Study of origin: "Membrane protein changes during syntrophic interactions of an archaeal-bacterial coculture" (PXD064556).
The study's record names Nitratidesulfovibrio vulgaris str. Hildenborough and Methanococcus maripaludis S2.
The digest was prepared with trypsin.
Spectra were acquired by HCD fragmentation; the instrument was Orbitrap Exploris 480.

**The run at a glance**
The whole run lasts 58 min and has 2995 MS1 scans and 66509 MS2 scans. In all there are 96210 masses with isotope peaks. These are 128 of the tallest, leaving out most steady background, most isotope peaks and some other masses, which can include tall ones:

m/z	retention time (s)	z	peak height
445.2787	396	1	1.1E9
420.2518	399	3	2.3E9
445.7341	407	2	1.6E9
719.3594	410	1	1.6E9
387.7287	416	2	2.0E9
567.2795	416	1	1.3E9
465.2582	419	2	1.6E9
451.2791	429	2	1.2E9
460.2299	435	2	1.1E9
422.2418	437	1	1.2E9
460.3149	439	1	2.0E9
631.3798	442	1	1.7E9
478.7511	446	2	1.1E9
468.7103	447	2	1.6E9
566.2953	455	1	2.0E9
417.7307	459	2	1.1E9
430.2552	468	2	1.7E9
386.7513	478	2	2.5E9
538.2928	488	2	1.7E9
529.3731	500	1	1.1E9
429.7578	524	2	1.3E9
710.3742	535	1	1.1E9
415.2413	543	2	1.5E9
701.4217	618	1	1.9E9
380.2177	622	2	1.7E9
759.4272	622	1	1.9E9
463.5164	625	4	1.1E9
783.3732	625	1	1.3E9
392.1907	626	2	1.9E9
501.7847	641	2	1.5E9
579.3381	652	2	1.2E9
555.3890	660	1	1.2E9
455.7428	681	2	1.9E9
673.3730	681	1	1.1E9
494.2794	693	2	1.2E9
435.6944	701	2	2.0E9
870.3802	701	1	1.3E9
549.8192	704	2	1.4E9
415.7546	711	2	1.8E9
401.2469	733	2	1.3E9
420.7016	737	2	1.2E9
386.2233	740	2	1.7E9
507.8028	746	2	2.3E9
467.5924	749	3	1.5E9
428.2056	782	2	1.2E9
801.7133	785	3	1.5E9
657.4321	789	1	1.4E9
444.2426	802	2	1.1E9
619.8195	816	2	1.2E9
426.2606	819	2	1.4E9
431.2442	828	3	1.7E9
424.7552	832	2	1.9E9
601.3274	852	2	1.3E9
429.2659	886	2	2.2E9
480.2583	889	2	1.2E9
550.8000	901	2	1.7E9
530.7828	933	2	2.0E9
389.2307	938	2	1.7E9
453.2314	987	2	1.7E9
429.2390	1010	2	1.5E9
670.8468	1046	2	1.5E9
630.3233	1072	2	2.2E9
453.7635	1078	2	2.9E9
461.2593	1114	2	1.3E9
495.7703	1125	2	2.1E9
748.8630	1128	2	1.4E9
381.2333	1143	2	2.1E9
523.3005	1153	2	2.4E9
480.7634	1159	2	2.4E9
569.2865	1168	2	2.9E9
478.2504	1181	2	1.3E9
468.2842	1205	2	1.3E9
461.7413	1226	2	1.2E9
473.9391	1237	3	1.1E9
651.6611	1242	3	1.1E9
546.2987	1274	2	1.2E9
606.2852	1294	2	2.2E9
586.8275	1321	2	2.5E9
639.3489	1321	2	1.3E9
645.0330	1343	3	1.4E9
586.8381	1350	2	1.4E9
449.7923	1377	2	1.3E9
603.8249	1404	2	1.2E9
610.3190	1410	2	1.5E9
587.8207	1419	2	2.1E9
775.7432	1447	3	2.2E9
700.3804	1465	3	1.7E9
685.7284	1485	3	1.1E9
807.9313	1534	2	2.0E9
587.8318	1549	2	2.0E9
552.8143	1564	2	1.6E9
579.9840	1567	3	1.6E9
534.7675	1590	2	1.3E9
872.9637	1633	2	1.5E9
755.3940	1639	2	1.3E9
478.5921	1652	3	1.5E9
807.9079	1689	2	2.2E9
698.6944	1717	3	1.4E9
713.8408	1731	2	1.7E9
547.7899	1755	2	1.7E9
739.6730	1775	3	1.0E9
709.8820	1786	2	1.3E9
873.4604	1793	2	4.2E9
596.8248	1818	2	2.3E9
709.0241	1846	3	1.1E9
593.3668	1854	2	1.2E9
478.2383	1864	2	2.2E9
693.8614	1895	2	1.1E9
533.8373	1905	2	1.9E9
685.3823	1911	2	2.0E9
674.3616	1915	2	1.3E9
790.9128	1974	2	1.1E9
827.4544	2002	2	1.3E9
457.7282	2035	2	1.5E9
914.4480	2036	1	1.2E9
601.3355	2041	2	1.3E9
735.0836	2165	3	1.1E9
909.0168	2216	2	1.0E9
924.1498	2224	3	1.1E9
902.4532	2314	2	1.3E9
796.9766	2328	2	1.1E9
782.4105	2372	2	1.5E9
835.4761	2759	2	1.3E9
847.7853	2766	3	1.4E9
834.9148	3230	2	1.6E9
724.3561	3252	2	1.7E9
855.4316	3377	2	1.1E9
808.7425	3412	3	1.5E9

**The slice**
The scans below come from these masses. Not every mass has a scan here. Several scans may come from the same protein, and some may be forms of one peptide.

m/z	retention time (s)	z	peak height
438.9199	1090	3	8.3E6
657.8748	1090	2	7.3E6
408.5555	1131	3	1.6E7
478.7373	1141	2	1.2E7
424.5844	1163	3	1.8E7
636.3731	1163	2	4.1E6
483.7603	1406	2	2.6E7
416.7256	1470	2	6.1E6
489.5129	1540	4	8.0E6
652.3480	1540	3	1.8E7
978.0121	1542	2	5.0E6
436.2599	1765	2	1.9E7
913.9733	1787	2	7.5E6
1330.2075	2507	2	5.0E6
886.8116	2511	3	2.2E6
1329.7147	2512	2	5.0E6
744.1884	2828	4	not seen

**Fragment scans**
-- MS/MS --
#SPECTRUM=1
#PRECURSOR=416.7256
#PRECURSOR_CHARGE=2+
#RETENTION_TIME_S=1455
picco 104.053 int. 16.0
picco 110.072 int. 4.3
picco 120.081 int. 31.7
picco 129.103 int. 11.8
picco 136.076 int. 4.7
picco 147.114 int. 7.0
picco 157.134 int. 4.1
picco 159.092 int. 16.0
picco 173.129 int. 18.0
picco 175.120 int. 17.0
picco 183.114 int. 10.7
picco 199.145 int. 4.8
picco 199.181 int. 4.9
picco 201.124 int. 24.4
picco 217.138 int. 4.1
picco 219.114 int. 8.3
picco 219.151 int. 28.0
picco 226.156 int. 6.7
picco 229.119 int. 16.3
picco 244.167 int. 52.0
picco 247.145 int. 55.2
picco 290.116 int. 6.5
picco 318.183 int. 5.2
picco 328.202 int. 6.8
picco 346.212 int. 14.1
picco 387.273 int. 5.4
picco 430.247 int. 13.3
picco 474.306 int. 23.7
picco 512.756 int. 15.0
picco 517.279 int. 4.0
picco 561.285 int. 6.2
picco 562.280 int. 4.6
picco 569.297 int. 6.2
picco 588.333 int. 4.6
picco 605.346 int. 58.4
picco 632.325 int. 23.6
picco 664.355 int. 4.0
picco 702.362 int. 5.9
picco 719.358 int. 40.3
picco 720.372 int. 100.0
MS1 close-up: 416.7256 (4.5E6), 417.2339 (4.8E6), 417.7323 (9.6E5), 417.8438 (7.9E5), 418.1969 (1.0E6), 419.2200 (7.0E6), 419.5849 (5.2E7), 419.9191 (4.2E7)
Hits:
* LSAMWPK, 99%
From: GTPase Era (era, Q72G11, Nitratidesulfovibrio vulgaris)
Marked peaks:
* 104.05 = immonium M
* 129.10 = y1-H2O
* 147.11 = y1
* 159.09 = immonium W
* 173.13 = a2
* 183.11 = b2-H2O
* 201.12 = b2
* 226.16 = y2-H2O
* 244.17 = y2
* 290.12 = int(SAM)
* 430.25 = y3
* 561.29 = y4
* 632.33 = y5
* 719.36 = y6

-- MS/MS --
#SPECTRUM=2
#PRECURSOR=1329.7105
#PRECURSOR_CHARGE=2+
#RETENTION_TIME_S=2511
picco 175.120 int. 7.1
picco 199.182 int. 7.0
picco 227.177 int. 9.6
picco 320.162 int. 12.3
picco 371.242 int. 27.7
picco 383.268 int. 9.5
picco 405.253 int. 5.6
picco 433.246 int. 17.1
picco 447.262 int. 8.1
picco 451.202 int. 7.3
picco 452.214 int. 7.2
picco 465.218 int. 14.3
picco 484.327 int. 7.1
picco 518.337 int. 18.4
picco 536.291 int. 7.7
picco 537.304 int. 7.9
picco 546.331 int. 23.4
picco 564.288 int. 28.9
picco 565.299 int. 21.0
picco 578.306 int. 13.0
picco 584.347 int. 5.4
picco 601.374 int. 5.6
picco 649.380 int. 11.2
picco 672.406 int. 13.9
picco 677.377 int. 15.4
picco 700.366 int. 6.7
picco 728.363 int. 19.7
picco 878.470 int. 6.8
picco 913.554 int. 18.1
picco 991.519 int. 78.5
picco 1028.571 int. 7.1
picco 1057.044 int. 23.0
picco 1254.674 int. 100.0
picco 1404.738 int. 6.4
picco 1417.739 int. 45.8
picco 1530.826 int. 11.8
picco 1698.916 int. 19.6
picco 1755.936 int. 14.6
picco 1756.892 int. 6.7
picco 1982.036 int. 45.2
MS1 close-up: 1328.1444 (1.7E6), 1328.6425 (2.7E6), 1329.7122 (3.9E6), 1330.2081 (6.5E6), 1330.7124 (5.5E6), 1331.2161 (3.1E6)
Hits:
* LIVGYMPEGPALYPEDQISTLPVR, 99%
From: GTPase Era (era, Q72G11, Nitratidesulfovibrio vulgaris)
Marked peaks:
* 175.12 = y1
* 199.18 = a2
* 227.18 = b2
* 320.16 = int(VGY)
* 371.24 = y3
* 383.27 = b4
* 433.25 = int(IVGY)
* 451.20 = int(VGYM)
* 452.21 = int(PEGPA)
* 484.33 = y4
* 518.34 = a5
* 546.33 = b5
* 565.30 = int(PEGPAL)
* 649.38 = a6
* 672.41 = y6
* 677.38 = b6
* 700.37 = y12-H2O++
* 878.47 = y16++
* 913.55 = y8
* 991.52 = y18++
* 1028.57 = y9
* 1057.04 = y19++
* 1254.67 = y11
* 1404.74 = b13
* 1417.74 = y12
* 1530.83 = y13
* 1698.92 = y15
* 1755.94 = y16
* 1982.04 = y18

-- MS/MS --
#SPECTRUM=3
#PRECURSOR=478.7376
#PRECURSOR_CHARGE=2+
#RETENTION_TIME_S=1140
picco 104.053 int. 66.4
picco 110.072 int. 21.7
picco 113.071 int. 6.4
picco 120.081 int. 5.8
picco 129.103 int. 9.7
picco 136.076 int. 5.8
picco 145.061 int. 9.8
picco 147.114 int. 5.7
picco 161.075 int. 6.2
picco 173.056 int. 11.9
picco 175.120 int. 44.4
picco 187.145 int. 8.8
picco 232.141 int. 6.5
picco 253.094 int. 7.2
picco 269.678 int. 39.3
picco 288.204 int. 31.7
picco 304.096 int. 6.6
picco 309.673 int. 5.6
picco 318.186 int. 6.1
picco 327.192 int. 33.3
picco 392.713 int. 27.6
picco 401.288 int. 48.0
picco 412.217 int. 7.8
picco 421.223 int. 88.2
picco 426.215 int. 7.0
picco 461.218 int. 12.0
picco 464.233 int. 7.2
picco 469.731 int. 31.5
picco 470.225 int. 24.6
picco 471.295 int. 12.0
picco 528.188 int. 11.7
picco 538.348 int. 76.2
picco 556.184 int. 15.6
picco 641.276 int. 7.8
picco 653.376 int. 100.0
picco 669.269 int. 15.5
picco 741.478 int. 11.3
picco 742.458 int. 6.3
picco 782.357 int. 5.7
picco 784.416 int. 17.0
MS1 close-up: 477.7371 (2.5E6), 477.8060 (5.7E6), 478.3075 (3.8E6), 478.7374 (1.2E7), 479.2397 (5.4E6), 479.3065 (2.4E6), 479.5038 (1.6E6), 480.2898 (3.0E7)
Hits:
* DGMDHLLR, 99%
From: GTPase Era (era, Q72G11, Nitratidesulfovibrio vulgaris)
Marked peaks:
* 104.05 = immonium M
* 110.07 = immonium H
* 145.06 = a2
* 173.06 = b2
* 175.12 = y1
* 253.09 = int(DH)
* 269.68 = y4++
* 288.20 = y2
* 304.10 = b3
* 318.19 = y5-H2O++
* 327.19 = y5++
* 392.71 = y6++
* 401.29 = y3
* 412.22 = y7-H2O++
* 421.22 = y7++
* 469.73 = prec-H2O++
* 470.23 = prec-NH3++
* 528.19 = a5
* 538.35 = y4
* 556.18 = b5
* 641.28 = a6
* 653.38 = y5
* 669.27 = b6
* 782.36 = b7
* 784.42 = y6

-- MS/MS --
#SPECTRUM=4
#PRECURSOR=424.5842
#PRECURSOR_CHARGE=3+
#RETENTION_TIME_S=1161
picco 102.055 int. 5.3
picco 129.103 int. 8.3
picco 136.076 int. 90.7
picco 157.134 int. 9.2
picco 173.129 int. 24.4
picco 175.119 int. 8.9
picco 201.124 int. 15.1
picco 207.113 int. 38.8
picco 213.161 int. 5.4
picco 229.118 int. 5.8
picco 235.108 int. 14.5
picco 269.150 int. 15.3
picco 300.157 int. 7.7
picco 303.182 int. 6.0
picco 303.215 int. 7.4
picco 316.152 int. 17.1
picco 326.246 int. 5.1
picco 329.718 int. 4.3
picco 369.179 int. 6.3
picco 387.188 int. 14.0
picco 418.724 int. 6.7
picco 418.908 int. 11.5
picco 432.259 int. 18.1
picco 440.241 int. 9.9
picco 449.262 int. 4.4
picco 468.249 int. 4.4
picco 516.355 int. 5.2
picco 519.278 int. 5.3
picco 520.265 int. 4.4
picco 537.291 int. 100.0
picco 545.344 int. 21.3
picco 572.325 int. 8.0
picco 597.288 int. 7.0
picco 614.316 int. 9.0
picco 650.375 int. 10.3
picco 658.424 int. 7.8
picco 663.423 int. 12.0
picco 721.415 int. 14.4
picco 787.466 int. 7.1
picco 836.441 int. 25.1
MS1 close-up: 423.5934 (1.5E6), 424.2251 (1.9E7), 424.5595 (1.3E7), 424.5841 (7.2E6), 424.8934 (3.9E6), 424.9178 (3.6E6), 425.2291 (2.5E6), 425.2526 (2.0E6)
Hits:
* KDIQELLEKR, 99%
From: GTPase Era (era, Q72G11, Nitratidesulfovibrio vulgaris)
Marked peaks:
* 102.06 = immonium E
* 175.12 = y1
* 303.22 = y2
* 329.72 = y5++
* 418.91 = prec-NH3+++
* 432.26 = y3
* 449.26 = y7-H2O++
* 468.25 = b4-NH3
* 545.34 = y4
* 572.33 = y9++
* 597.29 = b5-NH3
* 614.32 = b5
* 658.42 = y5
* 787.47 = y6
Further peaks fit a co-eluting peptide: YASLDALPHGAR [z=3] - b2 235.11, y3 303.18, y4 440.24, y5 537.29, y6 650.38, y7 721.42, y8 836.44

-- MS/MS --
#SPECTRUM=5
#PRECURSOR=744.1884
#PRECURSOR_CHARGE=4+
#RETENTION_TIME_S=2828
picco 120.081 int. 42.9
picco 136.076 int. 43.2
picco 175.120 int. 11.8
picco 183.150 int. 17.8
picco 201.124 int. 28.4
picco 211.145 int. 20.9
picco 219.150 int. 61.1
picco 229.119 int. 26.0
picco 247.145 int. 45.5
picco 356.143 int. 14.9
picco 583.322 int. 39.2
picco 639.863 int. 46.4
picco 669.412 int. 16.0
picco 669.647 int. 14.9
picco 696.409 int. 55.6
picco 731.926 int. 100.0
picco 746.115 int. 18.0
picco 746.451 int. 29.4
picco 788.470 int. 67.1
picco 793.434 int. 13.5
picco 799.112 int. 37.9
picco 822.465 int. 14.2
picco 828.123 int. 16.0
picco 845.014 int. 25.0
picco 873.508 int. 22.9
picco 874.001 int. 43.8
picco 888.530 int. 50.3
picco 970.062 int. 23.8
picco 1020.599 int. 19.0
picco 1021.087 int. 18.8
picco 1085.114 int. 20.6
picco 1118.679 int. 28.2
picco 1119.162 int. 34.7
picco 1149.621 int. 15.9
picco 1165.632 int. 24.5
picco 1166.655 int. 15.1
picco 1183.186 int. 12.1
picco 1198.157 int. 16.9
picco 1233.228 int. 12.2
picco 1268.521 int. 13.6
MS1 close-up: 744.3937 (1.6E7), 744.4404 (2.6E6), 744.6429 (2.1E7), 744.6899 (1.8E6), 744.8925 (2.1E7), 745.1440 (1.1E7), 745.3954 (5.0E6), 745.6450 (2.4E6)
Hits:
* DIAPLVEPIAAETRPVVVVVNKIDLFR, 60%
From: GTPase Era (era, Q72G11, Nitratidesulfovibrio vulgaris), if the peptide is right
Marked peaks:
* 120.08 = immonium F
* 175.12 = y1
* 201.12 = a2
* 229.12 = b2
* 746.12 = y20+++
* 746.45 = y20+++ M+1
* 1118.68 = y20++
* 1183.19 = y21++

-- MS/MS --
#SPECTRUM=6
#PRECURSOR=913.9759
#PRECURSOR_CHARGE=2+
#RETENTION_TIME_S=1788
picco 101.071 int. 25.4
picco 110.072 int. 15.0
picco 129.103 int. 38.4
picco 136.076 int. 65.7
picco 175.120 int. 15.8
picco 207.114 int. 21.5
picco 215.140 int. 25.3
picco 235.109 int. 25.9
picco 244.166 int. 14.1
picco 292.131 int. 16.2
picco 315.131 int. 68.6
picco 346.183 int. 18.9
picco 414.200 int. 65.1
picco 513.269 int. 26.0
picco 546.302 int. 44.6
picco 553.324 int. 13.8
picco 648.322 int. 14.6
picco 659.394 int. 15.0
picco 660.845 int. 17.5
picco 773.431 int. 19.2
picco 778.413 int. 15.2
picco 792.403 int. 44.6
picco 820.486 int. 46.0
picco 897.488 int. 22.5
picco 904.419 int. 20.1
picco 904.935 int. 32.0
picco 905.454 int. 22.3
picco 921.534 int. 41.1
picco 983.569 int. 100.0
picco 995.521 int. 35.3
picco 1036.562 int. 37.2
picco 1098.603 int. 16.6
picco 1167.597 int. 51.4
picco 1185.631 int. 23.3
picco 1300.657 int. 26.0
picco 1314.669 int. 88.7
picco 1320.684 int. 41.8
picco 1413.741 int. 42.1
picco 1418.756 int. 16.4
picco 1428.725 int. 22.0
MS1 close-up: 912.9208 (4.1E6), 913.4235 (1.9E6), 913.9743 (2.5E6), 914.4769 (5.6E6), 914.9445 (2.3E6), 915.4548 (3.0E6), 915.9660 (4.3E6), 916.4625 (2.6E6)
Hits:
* DAQVVFMDTPGIHQLR, 99%
From: GTPase Era (era, Q72G11, Nitratidesulfovibrio vulgaris)
Marked peaks:
* 101.07 = immonium Q
* 110.07 = immonium H
* 175.12 = y1
* 315.13 = b3
* 414.20 = b4
* 513.27 = b5
* 553.32 = y4
* 820.49 = y7
* 905.45 = prec-NH3++
* 921.53 = y8
* 1036.56 = y9
* 1167.60 = y10
* 1314.67 = y11
* 1413.74 = y12

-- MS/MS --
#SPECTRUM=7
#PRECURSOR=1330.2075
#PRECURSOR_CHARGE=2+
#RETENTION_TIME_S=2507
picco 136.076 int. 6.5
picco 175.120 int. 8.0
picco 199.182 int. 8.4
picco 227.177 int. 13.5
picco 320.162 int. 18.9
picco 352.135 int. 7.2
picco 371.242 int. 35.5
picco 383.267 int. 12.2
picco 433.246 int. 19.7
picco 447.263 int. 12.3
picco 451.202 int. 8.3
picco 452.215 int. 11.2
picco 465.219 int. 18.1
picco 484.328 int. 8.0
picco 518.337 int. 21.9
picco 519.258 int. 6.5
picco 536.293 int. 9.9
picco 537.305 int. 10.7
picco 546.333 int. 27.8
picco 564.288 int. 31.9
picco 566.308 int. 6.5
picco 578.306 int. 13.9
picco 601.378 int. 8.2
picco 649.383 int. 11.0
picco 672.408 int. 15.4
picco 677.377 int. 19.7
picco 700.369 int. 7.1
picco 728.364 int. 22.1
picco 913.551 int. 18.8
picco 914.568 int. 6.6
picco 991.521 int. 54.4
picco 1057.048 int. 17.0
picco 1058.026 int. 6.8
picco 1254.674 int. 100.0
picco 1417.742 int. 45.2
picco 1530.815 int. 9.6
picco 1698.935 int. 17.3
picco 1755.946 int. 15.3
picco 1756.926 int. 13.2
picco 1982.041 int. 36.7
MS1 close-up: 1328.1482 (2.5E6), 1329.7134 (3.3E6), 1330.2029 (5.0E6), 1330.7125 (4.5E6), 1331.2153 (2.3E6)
Hits:
* LIVGYMPEGPALYPEDQISTLPVR picked at isotope +1, 99%
From: GTPase Era (era, Q72G11, Nitratidesulfovibrio vulgaris)
Marked peaks:
* 136.08 = immonium Y
* 175.12 = y1
* 199.18 = a2
* 227.18 = b2
* 320.16 = int(VGY)
* 352.14 = int(GYM)
* 371.24 = y3
* 383.27 = b4
* 433.25 = int(IVGY)
* 451.20 = int(VGYM)
* 452.22 = int(PEGPA)
* 484.33 = y4
* 518.34 = a5
* 546.33 = b5
* 649.38 = a6
* 672.41 = y6
* 677.38 = b6
* 700.37 = y12-H2O++
* 913.55 = y8
* 991.52 = y18++
* 1057.05 = y19++
* 1254.67 = y11
* 1417.74 = y12
* 1530.82 = y13
* 1698.94 = y15
* 1755.95 = y16
* 1982.04 = y18

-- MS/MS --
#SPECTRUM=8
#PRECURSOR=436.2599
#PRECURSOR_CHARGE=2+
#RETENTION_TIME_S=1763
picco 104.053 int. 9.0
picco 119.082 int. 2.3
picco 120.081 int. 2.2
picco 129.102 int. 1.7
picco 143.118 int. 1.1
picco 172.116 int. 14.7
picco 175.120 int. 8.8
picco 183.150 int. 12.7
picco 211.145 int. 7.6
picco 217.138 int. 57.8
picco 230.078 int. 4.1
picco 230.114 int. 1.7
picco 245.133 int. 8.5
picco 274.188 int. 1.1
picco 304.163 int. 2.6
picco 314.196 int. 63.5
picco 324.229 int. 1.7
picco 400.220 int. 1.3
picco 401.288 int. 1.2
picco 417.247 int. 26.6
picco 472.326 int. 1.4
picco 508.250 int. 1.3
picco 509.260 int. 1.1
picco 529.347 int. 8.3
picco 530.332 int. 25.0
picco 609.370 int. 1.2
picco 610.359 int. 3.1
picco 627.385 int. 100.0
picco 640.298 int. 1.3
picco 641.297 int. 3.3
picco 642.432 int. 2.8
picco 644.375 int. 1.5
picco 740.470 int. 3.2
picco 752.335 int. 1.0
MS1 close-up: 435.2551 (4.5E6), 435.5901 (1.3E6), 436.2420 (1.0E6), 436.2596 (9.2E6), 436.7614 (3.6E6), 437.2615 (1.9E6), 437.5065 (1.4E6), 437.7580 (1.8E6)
Hits:
* MLPLLER, 99%
From: GTPase Era (era, Q72G11, Nitratidesulfovibrio vulgaris)
Marked peaks:
* 104.05 = immonium M
* 175.12 = y1
* 183.15 = int(LP-CO)
* 211.15 = int(LP)
* 217.14 = a2
* 245.13 = b2
* 304.16 = y2
* 314.20 = y5++
* 324.23 = int(LPL)
* 400.22 = y3-NH3
* 417.25 = y3
* 530.33 = y4
* 609.37 = y5-H2O
* 610.36 = y5-NH3
* 627.39 = y5
* 740.47 = y6

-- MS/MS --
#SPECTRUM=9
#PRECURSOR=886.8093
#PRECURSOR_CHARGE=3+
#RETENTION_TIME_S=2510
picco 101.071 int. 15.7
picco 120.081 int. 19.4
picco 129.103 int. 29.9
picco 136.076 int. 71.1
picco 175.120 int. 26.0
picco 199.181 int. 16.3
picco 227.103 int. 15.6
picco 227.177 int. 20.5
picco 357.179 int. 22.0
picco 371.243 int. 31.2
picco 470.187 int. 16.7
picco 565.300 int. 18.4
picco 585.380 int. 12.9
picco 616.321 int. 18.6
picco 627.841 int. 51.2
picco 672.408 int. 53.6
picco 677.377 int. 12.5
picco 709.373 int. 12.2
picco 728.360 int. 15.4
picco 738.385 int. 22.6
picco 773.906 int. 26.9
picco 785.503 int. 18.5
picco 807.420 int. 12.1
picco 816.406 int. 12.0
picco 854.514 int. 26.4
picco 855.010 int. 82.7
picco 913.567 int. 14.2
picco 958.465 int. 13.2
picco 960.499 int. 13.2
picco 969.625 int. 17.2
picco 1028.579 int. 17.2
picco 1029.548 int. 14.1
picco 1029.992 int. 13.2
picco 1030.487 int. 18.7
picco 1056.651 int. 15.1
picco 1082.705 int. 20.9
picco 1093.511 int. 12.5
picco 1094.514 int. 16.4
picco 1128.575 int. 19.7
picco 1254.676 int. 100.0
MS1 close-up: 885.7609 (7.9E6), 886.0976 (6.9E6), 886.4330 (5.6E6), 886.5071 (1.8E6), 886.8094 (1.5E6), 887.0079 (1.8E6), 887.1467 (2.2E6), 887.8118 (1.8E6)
The same neutral mass as scan 2, in a different charge state and at about the same time. Shared peaks include scan 2's b2, b6, y1, y3, y6, y9 and y11.
Hits:
* LIVGYMPEGPALYPEDQISTLPVR, 99%
From: GTPase Era (era, Q72G11, Nitratidesulfovibrio vulgaris)
Marked peaks:
* 101.07 = immonium Q
* 136.08 = immonium Y
* 175.12 = y1
* 199.18 = a2
* 227.10 = int(PE)
* 227.18 = b2
* 357.18 = int(DQI)
* 371.24 = y3
* 470.19 = int(PEDQ)
* 565.30 = int(PEGPAL)
* 585.38 = y5
* 627.84 = y11++
* 672.41 = y6
* 677.38 = b6
* 709.37 = y12++
* 960.50 = b9
* 1028.58 = y9
* 1128.58 = b11
* 1254.68 = y11

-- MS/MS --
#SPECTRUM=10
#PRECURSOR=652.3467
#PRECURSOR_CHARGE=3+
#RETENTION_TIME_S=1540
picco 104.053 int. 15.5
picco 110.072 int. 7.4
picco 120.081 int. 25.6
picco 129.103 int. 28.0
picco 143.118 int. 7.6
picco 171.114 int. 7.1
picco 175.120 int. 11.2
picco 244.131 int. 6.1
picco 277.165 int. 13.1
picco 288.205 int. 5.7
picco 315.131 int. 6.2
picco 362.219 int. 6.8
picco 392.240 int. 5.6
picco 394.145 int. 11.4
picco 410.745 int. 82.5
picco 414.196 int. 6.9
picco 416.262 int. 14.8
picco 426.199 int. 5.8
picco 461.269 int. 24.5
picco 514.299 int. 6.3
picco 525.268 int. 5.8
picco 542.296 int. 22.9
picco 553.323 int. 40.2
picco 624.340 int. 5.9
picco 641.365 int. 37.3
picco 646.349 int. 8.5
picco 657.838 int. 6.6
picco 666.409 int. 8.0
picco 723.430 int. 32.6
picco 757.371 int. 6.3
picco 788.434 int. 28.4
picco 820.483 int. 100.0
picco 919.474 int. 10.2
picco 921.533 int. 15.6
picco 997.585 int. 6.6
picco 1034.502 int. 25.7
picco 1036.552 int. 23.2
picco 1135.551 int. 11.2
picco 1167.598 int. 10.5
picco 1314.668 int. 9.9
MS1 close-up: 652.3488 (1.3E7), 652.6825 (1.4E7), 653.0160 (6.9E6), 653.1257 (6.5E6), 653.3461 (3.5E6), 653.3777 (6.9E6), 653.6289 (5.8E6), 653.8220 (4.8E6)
Compared with scan 6, the neutral mass is about 128.08 Da heavier. The peaks in common include scan 6's y1, y4, y7, y8, y9, y10 and y11. Shifted by that mass: that scan's b5 to 641.37 (b6 here).
Hits:
* KDAQVVFMDTPGIHQLR, 99%
From: GTPase Era (era, Q72G11, Nitratidesulfovibrio vulgaris)
Marked peaks:
* 104.05 = immonium M
* 110.07 = immonium H
* 120.08 = immonium F
* 143.12 = int(GI-CO)
* 171.11 = int(GI)
* 175.12 = y1
* 244.13 = b2
* 277.17 = y4++
* 288.21 = y2
* 315.13 = int(DAQ)
* 362.22 = y6++
* 394.15 = int(FMD)
* 410.75 = y7++
* 416.26 = y3
* 426.20 = b4-NH3
* 461.27 = y8++
* 514.30 = a5
* 525.27 = b5-NH3
* 542.30 = b5
* 553.32 = y4
* 624.34 = b6-NH3
* 641.37 = b6
* 646.35 = prec-H2O+++
* 657.84 = y11++
* 666.41 = y5
* 723.43 = y6
* 788.43 = b7
* 820.48 = y7
* 919.47 = b8
* 921.53 = y8
* 1034.50 = b9
* 1036.55 = y9
* 1135.55 = b10
* 1167.60 = y10
* 1314.67 = y11

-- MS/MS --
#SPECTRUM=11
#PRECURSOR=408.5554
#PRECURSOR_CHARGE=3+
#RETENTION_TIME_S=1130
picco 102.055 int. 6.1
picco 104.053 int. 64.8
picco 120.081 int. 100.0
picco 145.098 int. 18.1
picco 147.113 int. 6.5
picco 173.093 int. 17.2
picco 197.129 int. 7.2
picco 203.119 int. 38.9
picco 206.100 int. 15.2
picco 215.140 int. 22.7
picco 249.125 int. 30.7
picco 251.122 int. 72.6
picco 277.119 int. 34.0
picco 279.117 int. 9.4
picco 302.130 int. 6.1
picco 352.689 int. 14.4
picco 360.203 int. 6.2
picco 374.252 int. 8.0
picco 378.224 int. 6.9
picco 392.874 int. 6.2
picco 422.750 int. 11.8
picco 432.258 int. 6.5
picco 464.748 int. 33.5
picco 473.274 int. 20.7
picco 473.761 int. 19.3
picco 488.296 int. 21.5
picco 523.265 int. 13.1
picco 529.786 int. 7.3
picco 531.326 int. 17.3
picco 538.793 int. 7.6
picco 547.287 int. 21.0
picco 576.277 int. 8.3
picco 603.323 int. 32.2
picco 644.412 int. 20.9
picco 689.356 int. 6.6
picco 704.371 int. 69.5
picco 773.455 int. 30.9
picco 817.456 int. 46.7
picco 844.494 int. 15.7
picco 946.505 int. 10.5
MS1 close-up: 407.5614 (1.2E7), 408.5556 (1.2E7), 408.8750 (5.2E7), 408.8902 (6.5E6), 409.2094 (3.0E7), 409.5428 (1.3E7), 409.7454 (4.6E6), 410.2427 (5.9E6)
Hits:
* FMTAEIVREK, 99%
From: GTPase Era (era, Q72G11, Nitratidesulfovibrio vulgaris)
Marked peaks:
* 102.06 = immonium E
* 104.05 = immonium M
* 120.08 = immonium F
* 145.10 = int(TA-CO)
* 147.11 = y1
* 173.09 = int(TA)
* 251.12 = a2
* 279.12 = b2
* 378.22 = y6-H2O++
* 422.75 = y7++
* 432.26 = y3
* 473.27 = y8++
* 529.79 = y9-H2O++
* 531.33 = y4
* 538.79 = y9++
* 644.41 = y5
* 773.46 = y6
* 844.49 = y7
Further peaks fit a co-eluting peptide: MFELTDNARK [z=3] - y3 374.25, y4 488.30, y5 603.32, y6 704.37, y7 817.46, y8 946.51

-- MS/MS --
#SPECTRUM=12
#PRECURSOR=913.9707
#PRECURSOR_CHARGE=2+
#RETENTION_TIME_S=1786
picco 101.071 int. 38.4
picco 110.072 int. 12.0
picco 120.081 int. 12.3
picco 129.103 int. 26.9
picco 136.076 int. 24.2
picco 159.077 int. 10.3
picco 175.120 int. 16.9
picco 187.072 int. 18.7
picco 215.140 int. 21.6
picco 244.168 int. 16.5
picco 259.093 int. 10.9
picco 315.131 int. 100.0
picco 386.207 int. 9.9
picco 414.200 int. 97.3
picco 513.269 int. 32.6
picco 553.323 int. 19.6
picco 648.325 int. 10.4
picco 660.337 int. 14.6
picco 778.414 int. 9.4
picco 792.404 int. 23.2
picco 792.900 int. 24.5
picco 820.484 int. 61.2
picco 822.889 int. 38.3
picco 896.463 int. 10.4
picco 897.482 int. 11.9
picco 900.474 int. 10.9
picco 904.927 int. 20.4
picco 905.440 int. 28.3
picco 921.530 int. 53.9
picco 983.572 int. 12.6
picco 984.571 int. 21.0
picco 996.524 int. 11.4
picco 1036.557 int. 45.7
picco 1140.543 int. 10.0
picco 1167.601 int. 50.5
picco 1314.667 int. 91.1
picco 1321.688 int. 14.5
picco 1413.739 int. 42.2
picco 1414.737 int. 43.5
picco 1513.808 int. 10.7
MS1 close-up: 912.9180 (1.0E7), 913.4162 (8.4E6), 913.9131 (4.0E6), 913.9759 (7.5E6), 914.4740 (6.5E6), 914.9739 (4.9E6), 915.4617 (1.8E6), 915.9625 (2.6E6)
The same precursor as scan 6 and at about the same time. Recurring here: scan 6's y1, y4, y7, y8, y9, y10, y11 and y12.
Hits:
* DAQVVFMDTPGIHQLR, 99%
From: GTPase Era (era, Q72G11, Nitratidesulfovibrio vulgaris)
Marked peaks:
* 101.07 = immonium Q
* 110.07 = immonium H
* 120.08 = immonium F
* 159.08 = a2
* 175.12 = y1
* 187.07 = b2
* 315.13 = b3
* 386.21 = a4
* 414.20 = b4
* 513.27 = b5
* 553.32 = y4
* 660.34 = b6
* 820.48 = y7
* 921.53 = y8
* 1036.56 = y9
* 1167.60 = y10
* 1314.67 = y11
* 1413.74 = y12
* 1414.74 = y12 M+1

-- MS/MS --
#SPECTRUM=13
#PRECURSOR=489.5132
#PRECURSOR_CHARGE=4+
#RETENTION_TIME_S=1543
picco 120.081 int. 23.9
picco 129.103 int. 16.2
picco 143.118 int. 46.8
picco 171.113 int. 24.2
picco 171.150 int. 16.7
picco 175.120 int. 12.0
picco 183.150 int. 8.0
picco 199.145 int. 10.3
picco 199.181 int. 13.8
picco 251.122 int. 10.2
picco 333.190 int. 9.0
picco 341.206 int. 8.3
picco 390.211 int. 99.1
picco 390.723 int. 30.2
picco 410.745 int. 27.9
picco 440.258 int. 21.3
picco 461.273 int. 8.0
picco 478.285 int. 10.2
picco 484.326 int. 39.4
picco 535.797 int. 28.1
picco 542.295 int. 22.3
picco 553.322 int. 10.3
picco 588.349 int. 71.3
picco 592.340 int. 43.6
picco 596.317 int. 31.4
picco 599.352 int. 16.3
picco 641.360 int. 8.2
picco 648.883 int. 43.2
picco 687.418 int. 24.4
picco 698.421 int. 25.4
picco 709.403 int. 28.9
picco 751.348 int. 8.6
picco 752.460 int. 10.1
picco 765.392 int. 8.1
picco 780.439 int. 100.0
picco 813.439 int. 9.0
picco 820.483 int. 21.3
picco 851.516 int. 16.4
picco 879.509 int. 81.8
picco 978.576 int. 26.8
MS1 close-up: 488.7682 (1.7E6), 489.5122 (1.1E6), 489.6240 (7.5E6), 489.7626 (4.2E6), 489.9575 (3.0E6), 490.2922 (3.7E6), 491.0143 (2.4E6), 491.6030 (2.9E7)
Same neutral mass as scan 10, in a different charge state and at about the same time. Shared peaks include that scan's b5, b6, y1, y4, y7, y7++ and y8++.
Hits:
* KDAQVVFMDTPGIHQLR, 90%
From: GTPase Era (era, Q72G11, Nitratidesulfovibrio vulgaris)
Marked peaks:
* 120.08 = immonium F
* 175.12 = y1
* 410.75 = y7++
* 461.27 = y8++
* 542.30 = b5
* 553.32 = y4
* 641.36 = b6
* 820.48 = y7
Further peaks fit a co-eluting peptide: GIRPGDIAVVVGTGR [z=3] - b2 171.11, y3 333.19, y4 390.21, y6 588.35, b6 596.32, y7 687.42, b7 709.40, b8 780.44, b9 879.51, b10 978.58

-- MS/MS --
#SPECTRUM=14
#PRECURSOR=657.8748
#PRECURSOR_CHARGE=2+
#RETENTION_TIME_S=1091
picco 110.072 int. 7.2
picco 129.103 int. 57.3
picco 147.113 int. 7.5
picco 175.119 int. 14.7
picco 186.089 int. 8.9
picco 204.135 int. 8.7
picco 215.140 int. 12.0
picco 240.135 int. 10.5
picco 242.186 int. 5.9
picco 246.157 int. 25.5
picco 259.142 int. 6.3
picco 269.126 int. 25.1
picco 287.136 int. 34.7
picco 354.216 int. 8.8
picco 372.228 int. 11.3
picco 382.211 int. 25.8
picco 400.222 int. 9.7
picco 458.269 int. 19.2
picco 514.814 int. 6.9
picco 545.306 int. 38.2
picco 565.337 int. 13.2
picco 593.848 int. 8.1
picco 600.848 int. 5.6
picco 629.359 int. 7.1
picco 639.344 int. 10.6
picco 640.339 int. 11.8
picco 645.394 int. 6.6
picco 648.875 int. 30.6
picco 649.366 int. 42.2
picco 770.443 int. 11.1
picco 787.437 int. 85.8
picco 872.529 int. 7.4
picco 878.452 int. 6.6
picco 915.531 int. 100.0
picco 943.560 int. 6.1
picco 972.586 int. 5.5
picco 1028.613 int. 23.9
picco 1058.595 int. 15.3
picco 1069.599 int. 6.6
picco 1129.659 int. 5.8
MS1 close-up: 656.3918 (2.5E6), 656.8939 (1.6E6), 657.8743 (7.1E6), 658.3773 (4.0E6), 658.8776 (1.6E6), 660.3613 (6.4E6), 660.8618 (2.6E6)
Hits:
* GGATIKEIGIEAR, 99%
From: GTPase Era (era, Q72G11, Nitratidesulfovibrio vulgaris)
Marked peaks:
* 175.12 = y1
* 186.09 = b3
* 215.14 = int(TI)
* 242.19 = int(IK)
* 246.16 = y2
* 259.14 = a4
* 269.13 = b4-H2O
* 287.14 = b4
* 372.23 = a5
* 382.21 = b5-H2O
* 400.22 = b5
* 458.27 = y8++
* 514.81 = y9++
* 545.31 = y5
* 565.34 = y10++
* 600.85 = y11++
* 629.36 = y12++
* 639.34 = b7-H2O
* 640.34 = b7-NH3
* 648.88 = prec-H2O++
* 649.37 = prec-NH3++
* 770.44 = b8
* 787.44 = y7
* 915.53 = y8
* 1028.61 = y9
* 1069.60 = b11
* 1129.66 = y10

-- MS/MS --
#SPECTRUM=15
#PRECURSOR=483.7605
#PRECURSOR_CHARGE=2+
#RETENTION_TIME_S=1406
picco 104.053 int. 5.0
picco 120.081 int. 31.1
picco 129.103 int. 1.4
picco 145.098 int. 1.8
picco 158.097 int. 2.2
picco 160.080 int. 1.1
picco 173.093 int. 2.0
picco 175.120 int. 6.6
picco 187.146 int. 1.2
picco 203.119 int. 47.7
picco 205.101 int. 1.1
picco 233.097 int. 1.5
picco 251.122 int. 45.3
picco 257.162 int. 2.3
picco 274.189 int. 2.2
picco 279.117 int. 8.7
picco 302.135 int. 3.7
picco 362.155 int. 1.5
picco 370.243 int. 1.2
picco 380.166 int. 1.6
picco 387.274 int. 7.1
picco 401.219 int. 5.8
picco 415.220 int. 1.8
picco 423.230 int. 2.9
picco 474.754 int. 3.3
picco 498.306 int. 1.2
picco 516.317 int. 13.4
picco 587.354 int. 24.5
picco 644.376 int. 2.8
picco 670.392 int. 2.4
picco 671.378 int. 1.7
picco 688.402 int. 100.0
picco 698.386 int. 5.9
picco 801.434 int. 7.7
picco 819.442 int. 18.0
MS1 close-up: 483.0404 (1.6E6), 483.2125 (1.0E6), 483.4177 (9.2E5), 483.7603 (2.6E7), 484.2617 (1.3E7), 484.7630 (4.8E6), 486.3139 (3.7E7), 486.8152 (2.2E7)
Relative to scan 11, this peptide measures about 257.14 Da lighter. Shared peaks include that scan's b2. Moved by the same mass: scan 11's y3 to 175.12 (y1 here), y4 to 274.19 (y2 here), y5 to 387.27 (y3 here), y6 to 516.32 (y4 here), y7 to 587.35 (y5 here).
Hits:
* FMTAEIVR, 99%
From: GTPase Era (era, Q72G11, Nitratidesulfovibrio vulgaris)
Marked peaks:
* 104.05 = immonium M
* 120.08 = immonium F
* 145.10 = int(TA-CO)
* 173.09 = int(TA)
* 175.12 = y1
* 205.10 = int(MT-CO)
* 233.10 = int(MT)
* 251.12 = a2
* 257.16 = y2-NH3
* 274.19 = y2
* 279.12 = b2
* 302.14 = int(TAE)
* 362.16 = b3-H2O
* 370.24 = y3-NH3
* 380.17 = b3
* 387.27 = y3
* 401.22 = y7-H2O++
* 415.22 = int(TAEI)
* 474.75 = prec-H2O++
* 498.31 = y4-H2O
* 516.32 = y4
* 587.35 = y5
* 670.39 = y6-H2O
* 671.38 = y6-NH3
* 688.40 = y6
* 801.43 = y7-H2O
* 819.44 = y7

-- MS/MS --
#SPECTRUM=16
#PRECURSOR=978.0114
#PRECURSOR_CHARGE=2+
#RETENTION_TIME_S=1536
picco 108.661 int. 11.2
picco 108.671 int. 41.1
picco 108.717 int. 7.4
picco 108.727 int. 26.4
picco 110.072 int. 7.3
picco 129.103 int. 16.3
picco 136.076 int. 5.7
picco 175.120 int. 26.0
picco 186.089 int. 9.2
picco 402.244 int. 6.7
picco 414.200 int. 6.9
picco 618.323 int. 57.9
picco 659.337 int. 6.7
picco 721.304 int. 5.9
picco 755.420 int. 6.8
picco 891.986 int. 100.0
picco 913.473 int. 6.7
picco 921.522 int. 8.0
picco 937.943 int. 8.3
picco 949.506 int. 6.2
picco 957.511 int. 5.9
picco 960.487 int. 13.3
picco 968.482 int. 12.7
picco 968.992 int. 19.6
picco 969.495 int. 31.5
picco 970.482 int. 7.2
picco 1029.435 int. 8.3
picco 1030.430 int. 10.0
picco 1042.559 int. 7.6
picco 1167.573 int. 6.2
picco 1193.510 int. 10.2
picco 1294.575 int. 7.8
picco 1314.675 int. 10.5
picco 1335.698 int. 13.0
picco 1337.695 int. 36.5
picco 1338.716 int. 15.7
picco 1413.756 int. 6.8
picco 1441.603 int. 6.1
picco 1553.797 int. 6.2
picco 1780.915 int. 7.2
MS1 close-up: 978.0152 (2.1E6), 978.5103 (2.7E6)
Hits:
* GDMSLVGPRPIVDSEVQR, 90%
Marked peaks:
* 175.12 = y1
* 402.24 = y3
* 618.32 = y5
* 891.99 = y16++
* 949.51 = y17++
* 969.50 = prec-NH3++
* 1042.56 = y9
* 1335.70 = y12-NH3
* 1337.70 = b13
* 1780.92 = b17

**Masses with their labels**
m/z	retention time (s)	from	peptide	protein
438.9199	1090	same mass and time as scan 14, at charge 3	GGATIKEIGIEAR	era
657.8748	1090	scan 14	GGATIKEIGIEAR	era
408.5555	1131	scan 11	FMTAEIVREK	era
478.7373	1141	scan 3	DGMDHLLR	era
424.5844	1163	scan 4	KDIQELLEKR	era
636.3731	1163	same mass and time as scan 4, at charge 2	KDIQELLEKR	era
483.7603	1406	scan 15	FMTAEIVR	era
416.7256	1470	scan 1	LSAMWPK	era
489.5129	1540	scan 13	KDAQVVFMDTPGIHQLR	era
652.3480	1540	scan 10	KDAQVVFMDTPGIHQLR	era
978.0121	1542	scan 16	GDMSLVGPRPIVDSEVQR	-
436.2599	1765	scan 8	MLPLLER	era
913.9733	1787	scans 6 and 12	DAQVVFMDTPGIHQLR	era
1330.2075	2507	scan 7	LIVGYMPEGPALYPEDQISTLPVR picked at isotope +1	era
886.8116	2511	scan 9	LIVGYMPEGPALYPEDQISTLPVR	era
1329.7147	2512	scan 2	LIVGYMPEGPALYPEDQISTLPVR	era
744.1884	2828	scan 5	DIAPLVEPIAAETRPVVVVVNKIDLFR (uncertain)	era, if the peptide is right

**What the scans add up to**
- Scans 1, 2, 3, 4, 6, 7, 8, 9, 10, 11, 12, 13, 14 and 15: 10 peptides of GTPase Era (era, Q72G11, Nitratidesulfovibrio vulgaris). These scans cover residues 54-70, 141-154, 166-207 and 257-279 of its 308 residues. Scan 5 may belong here too.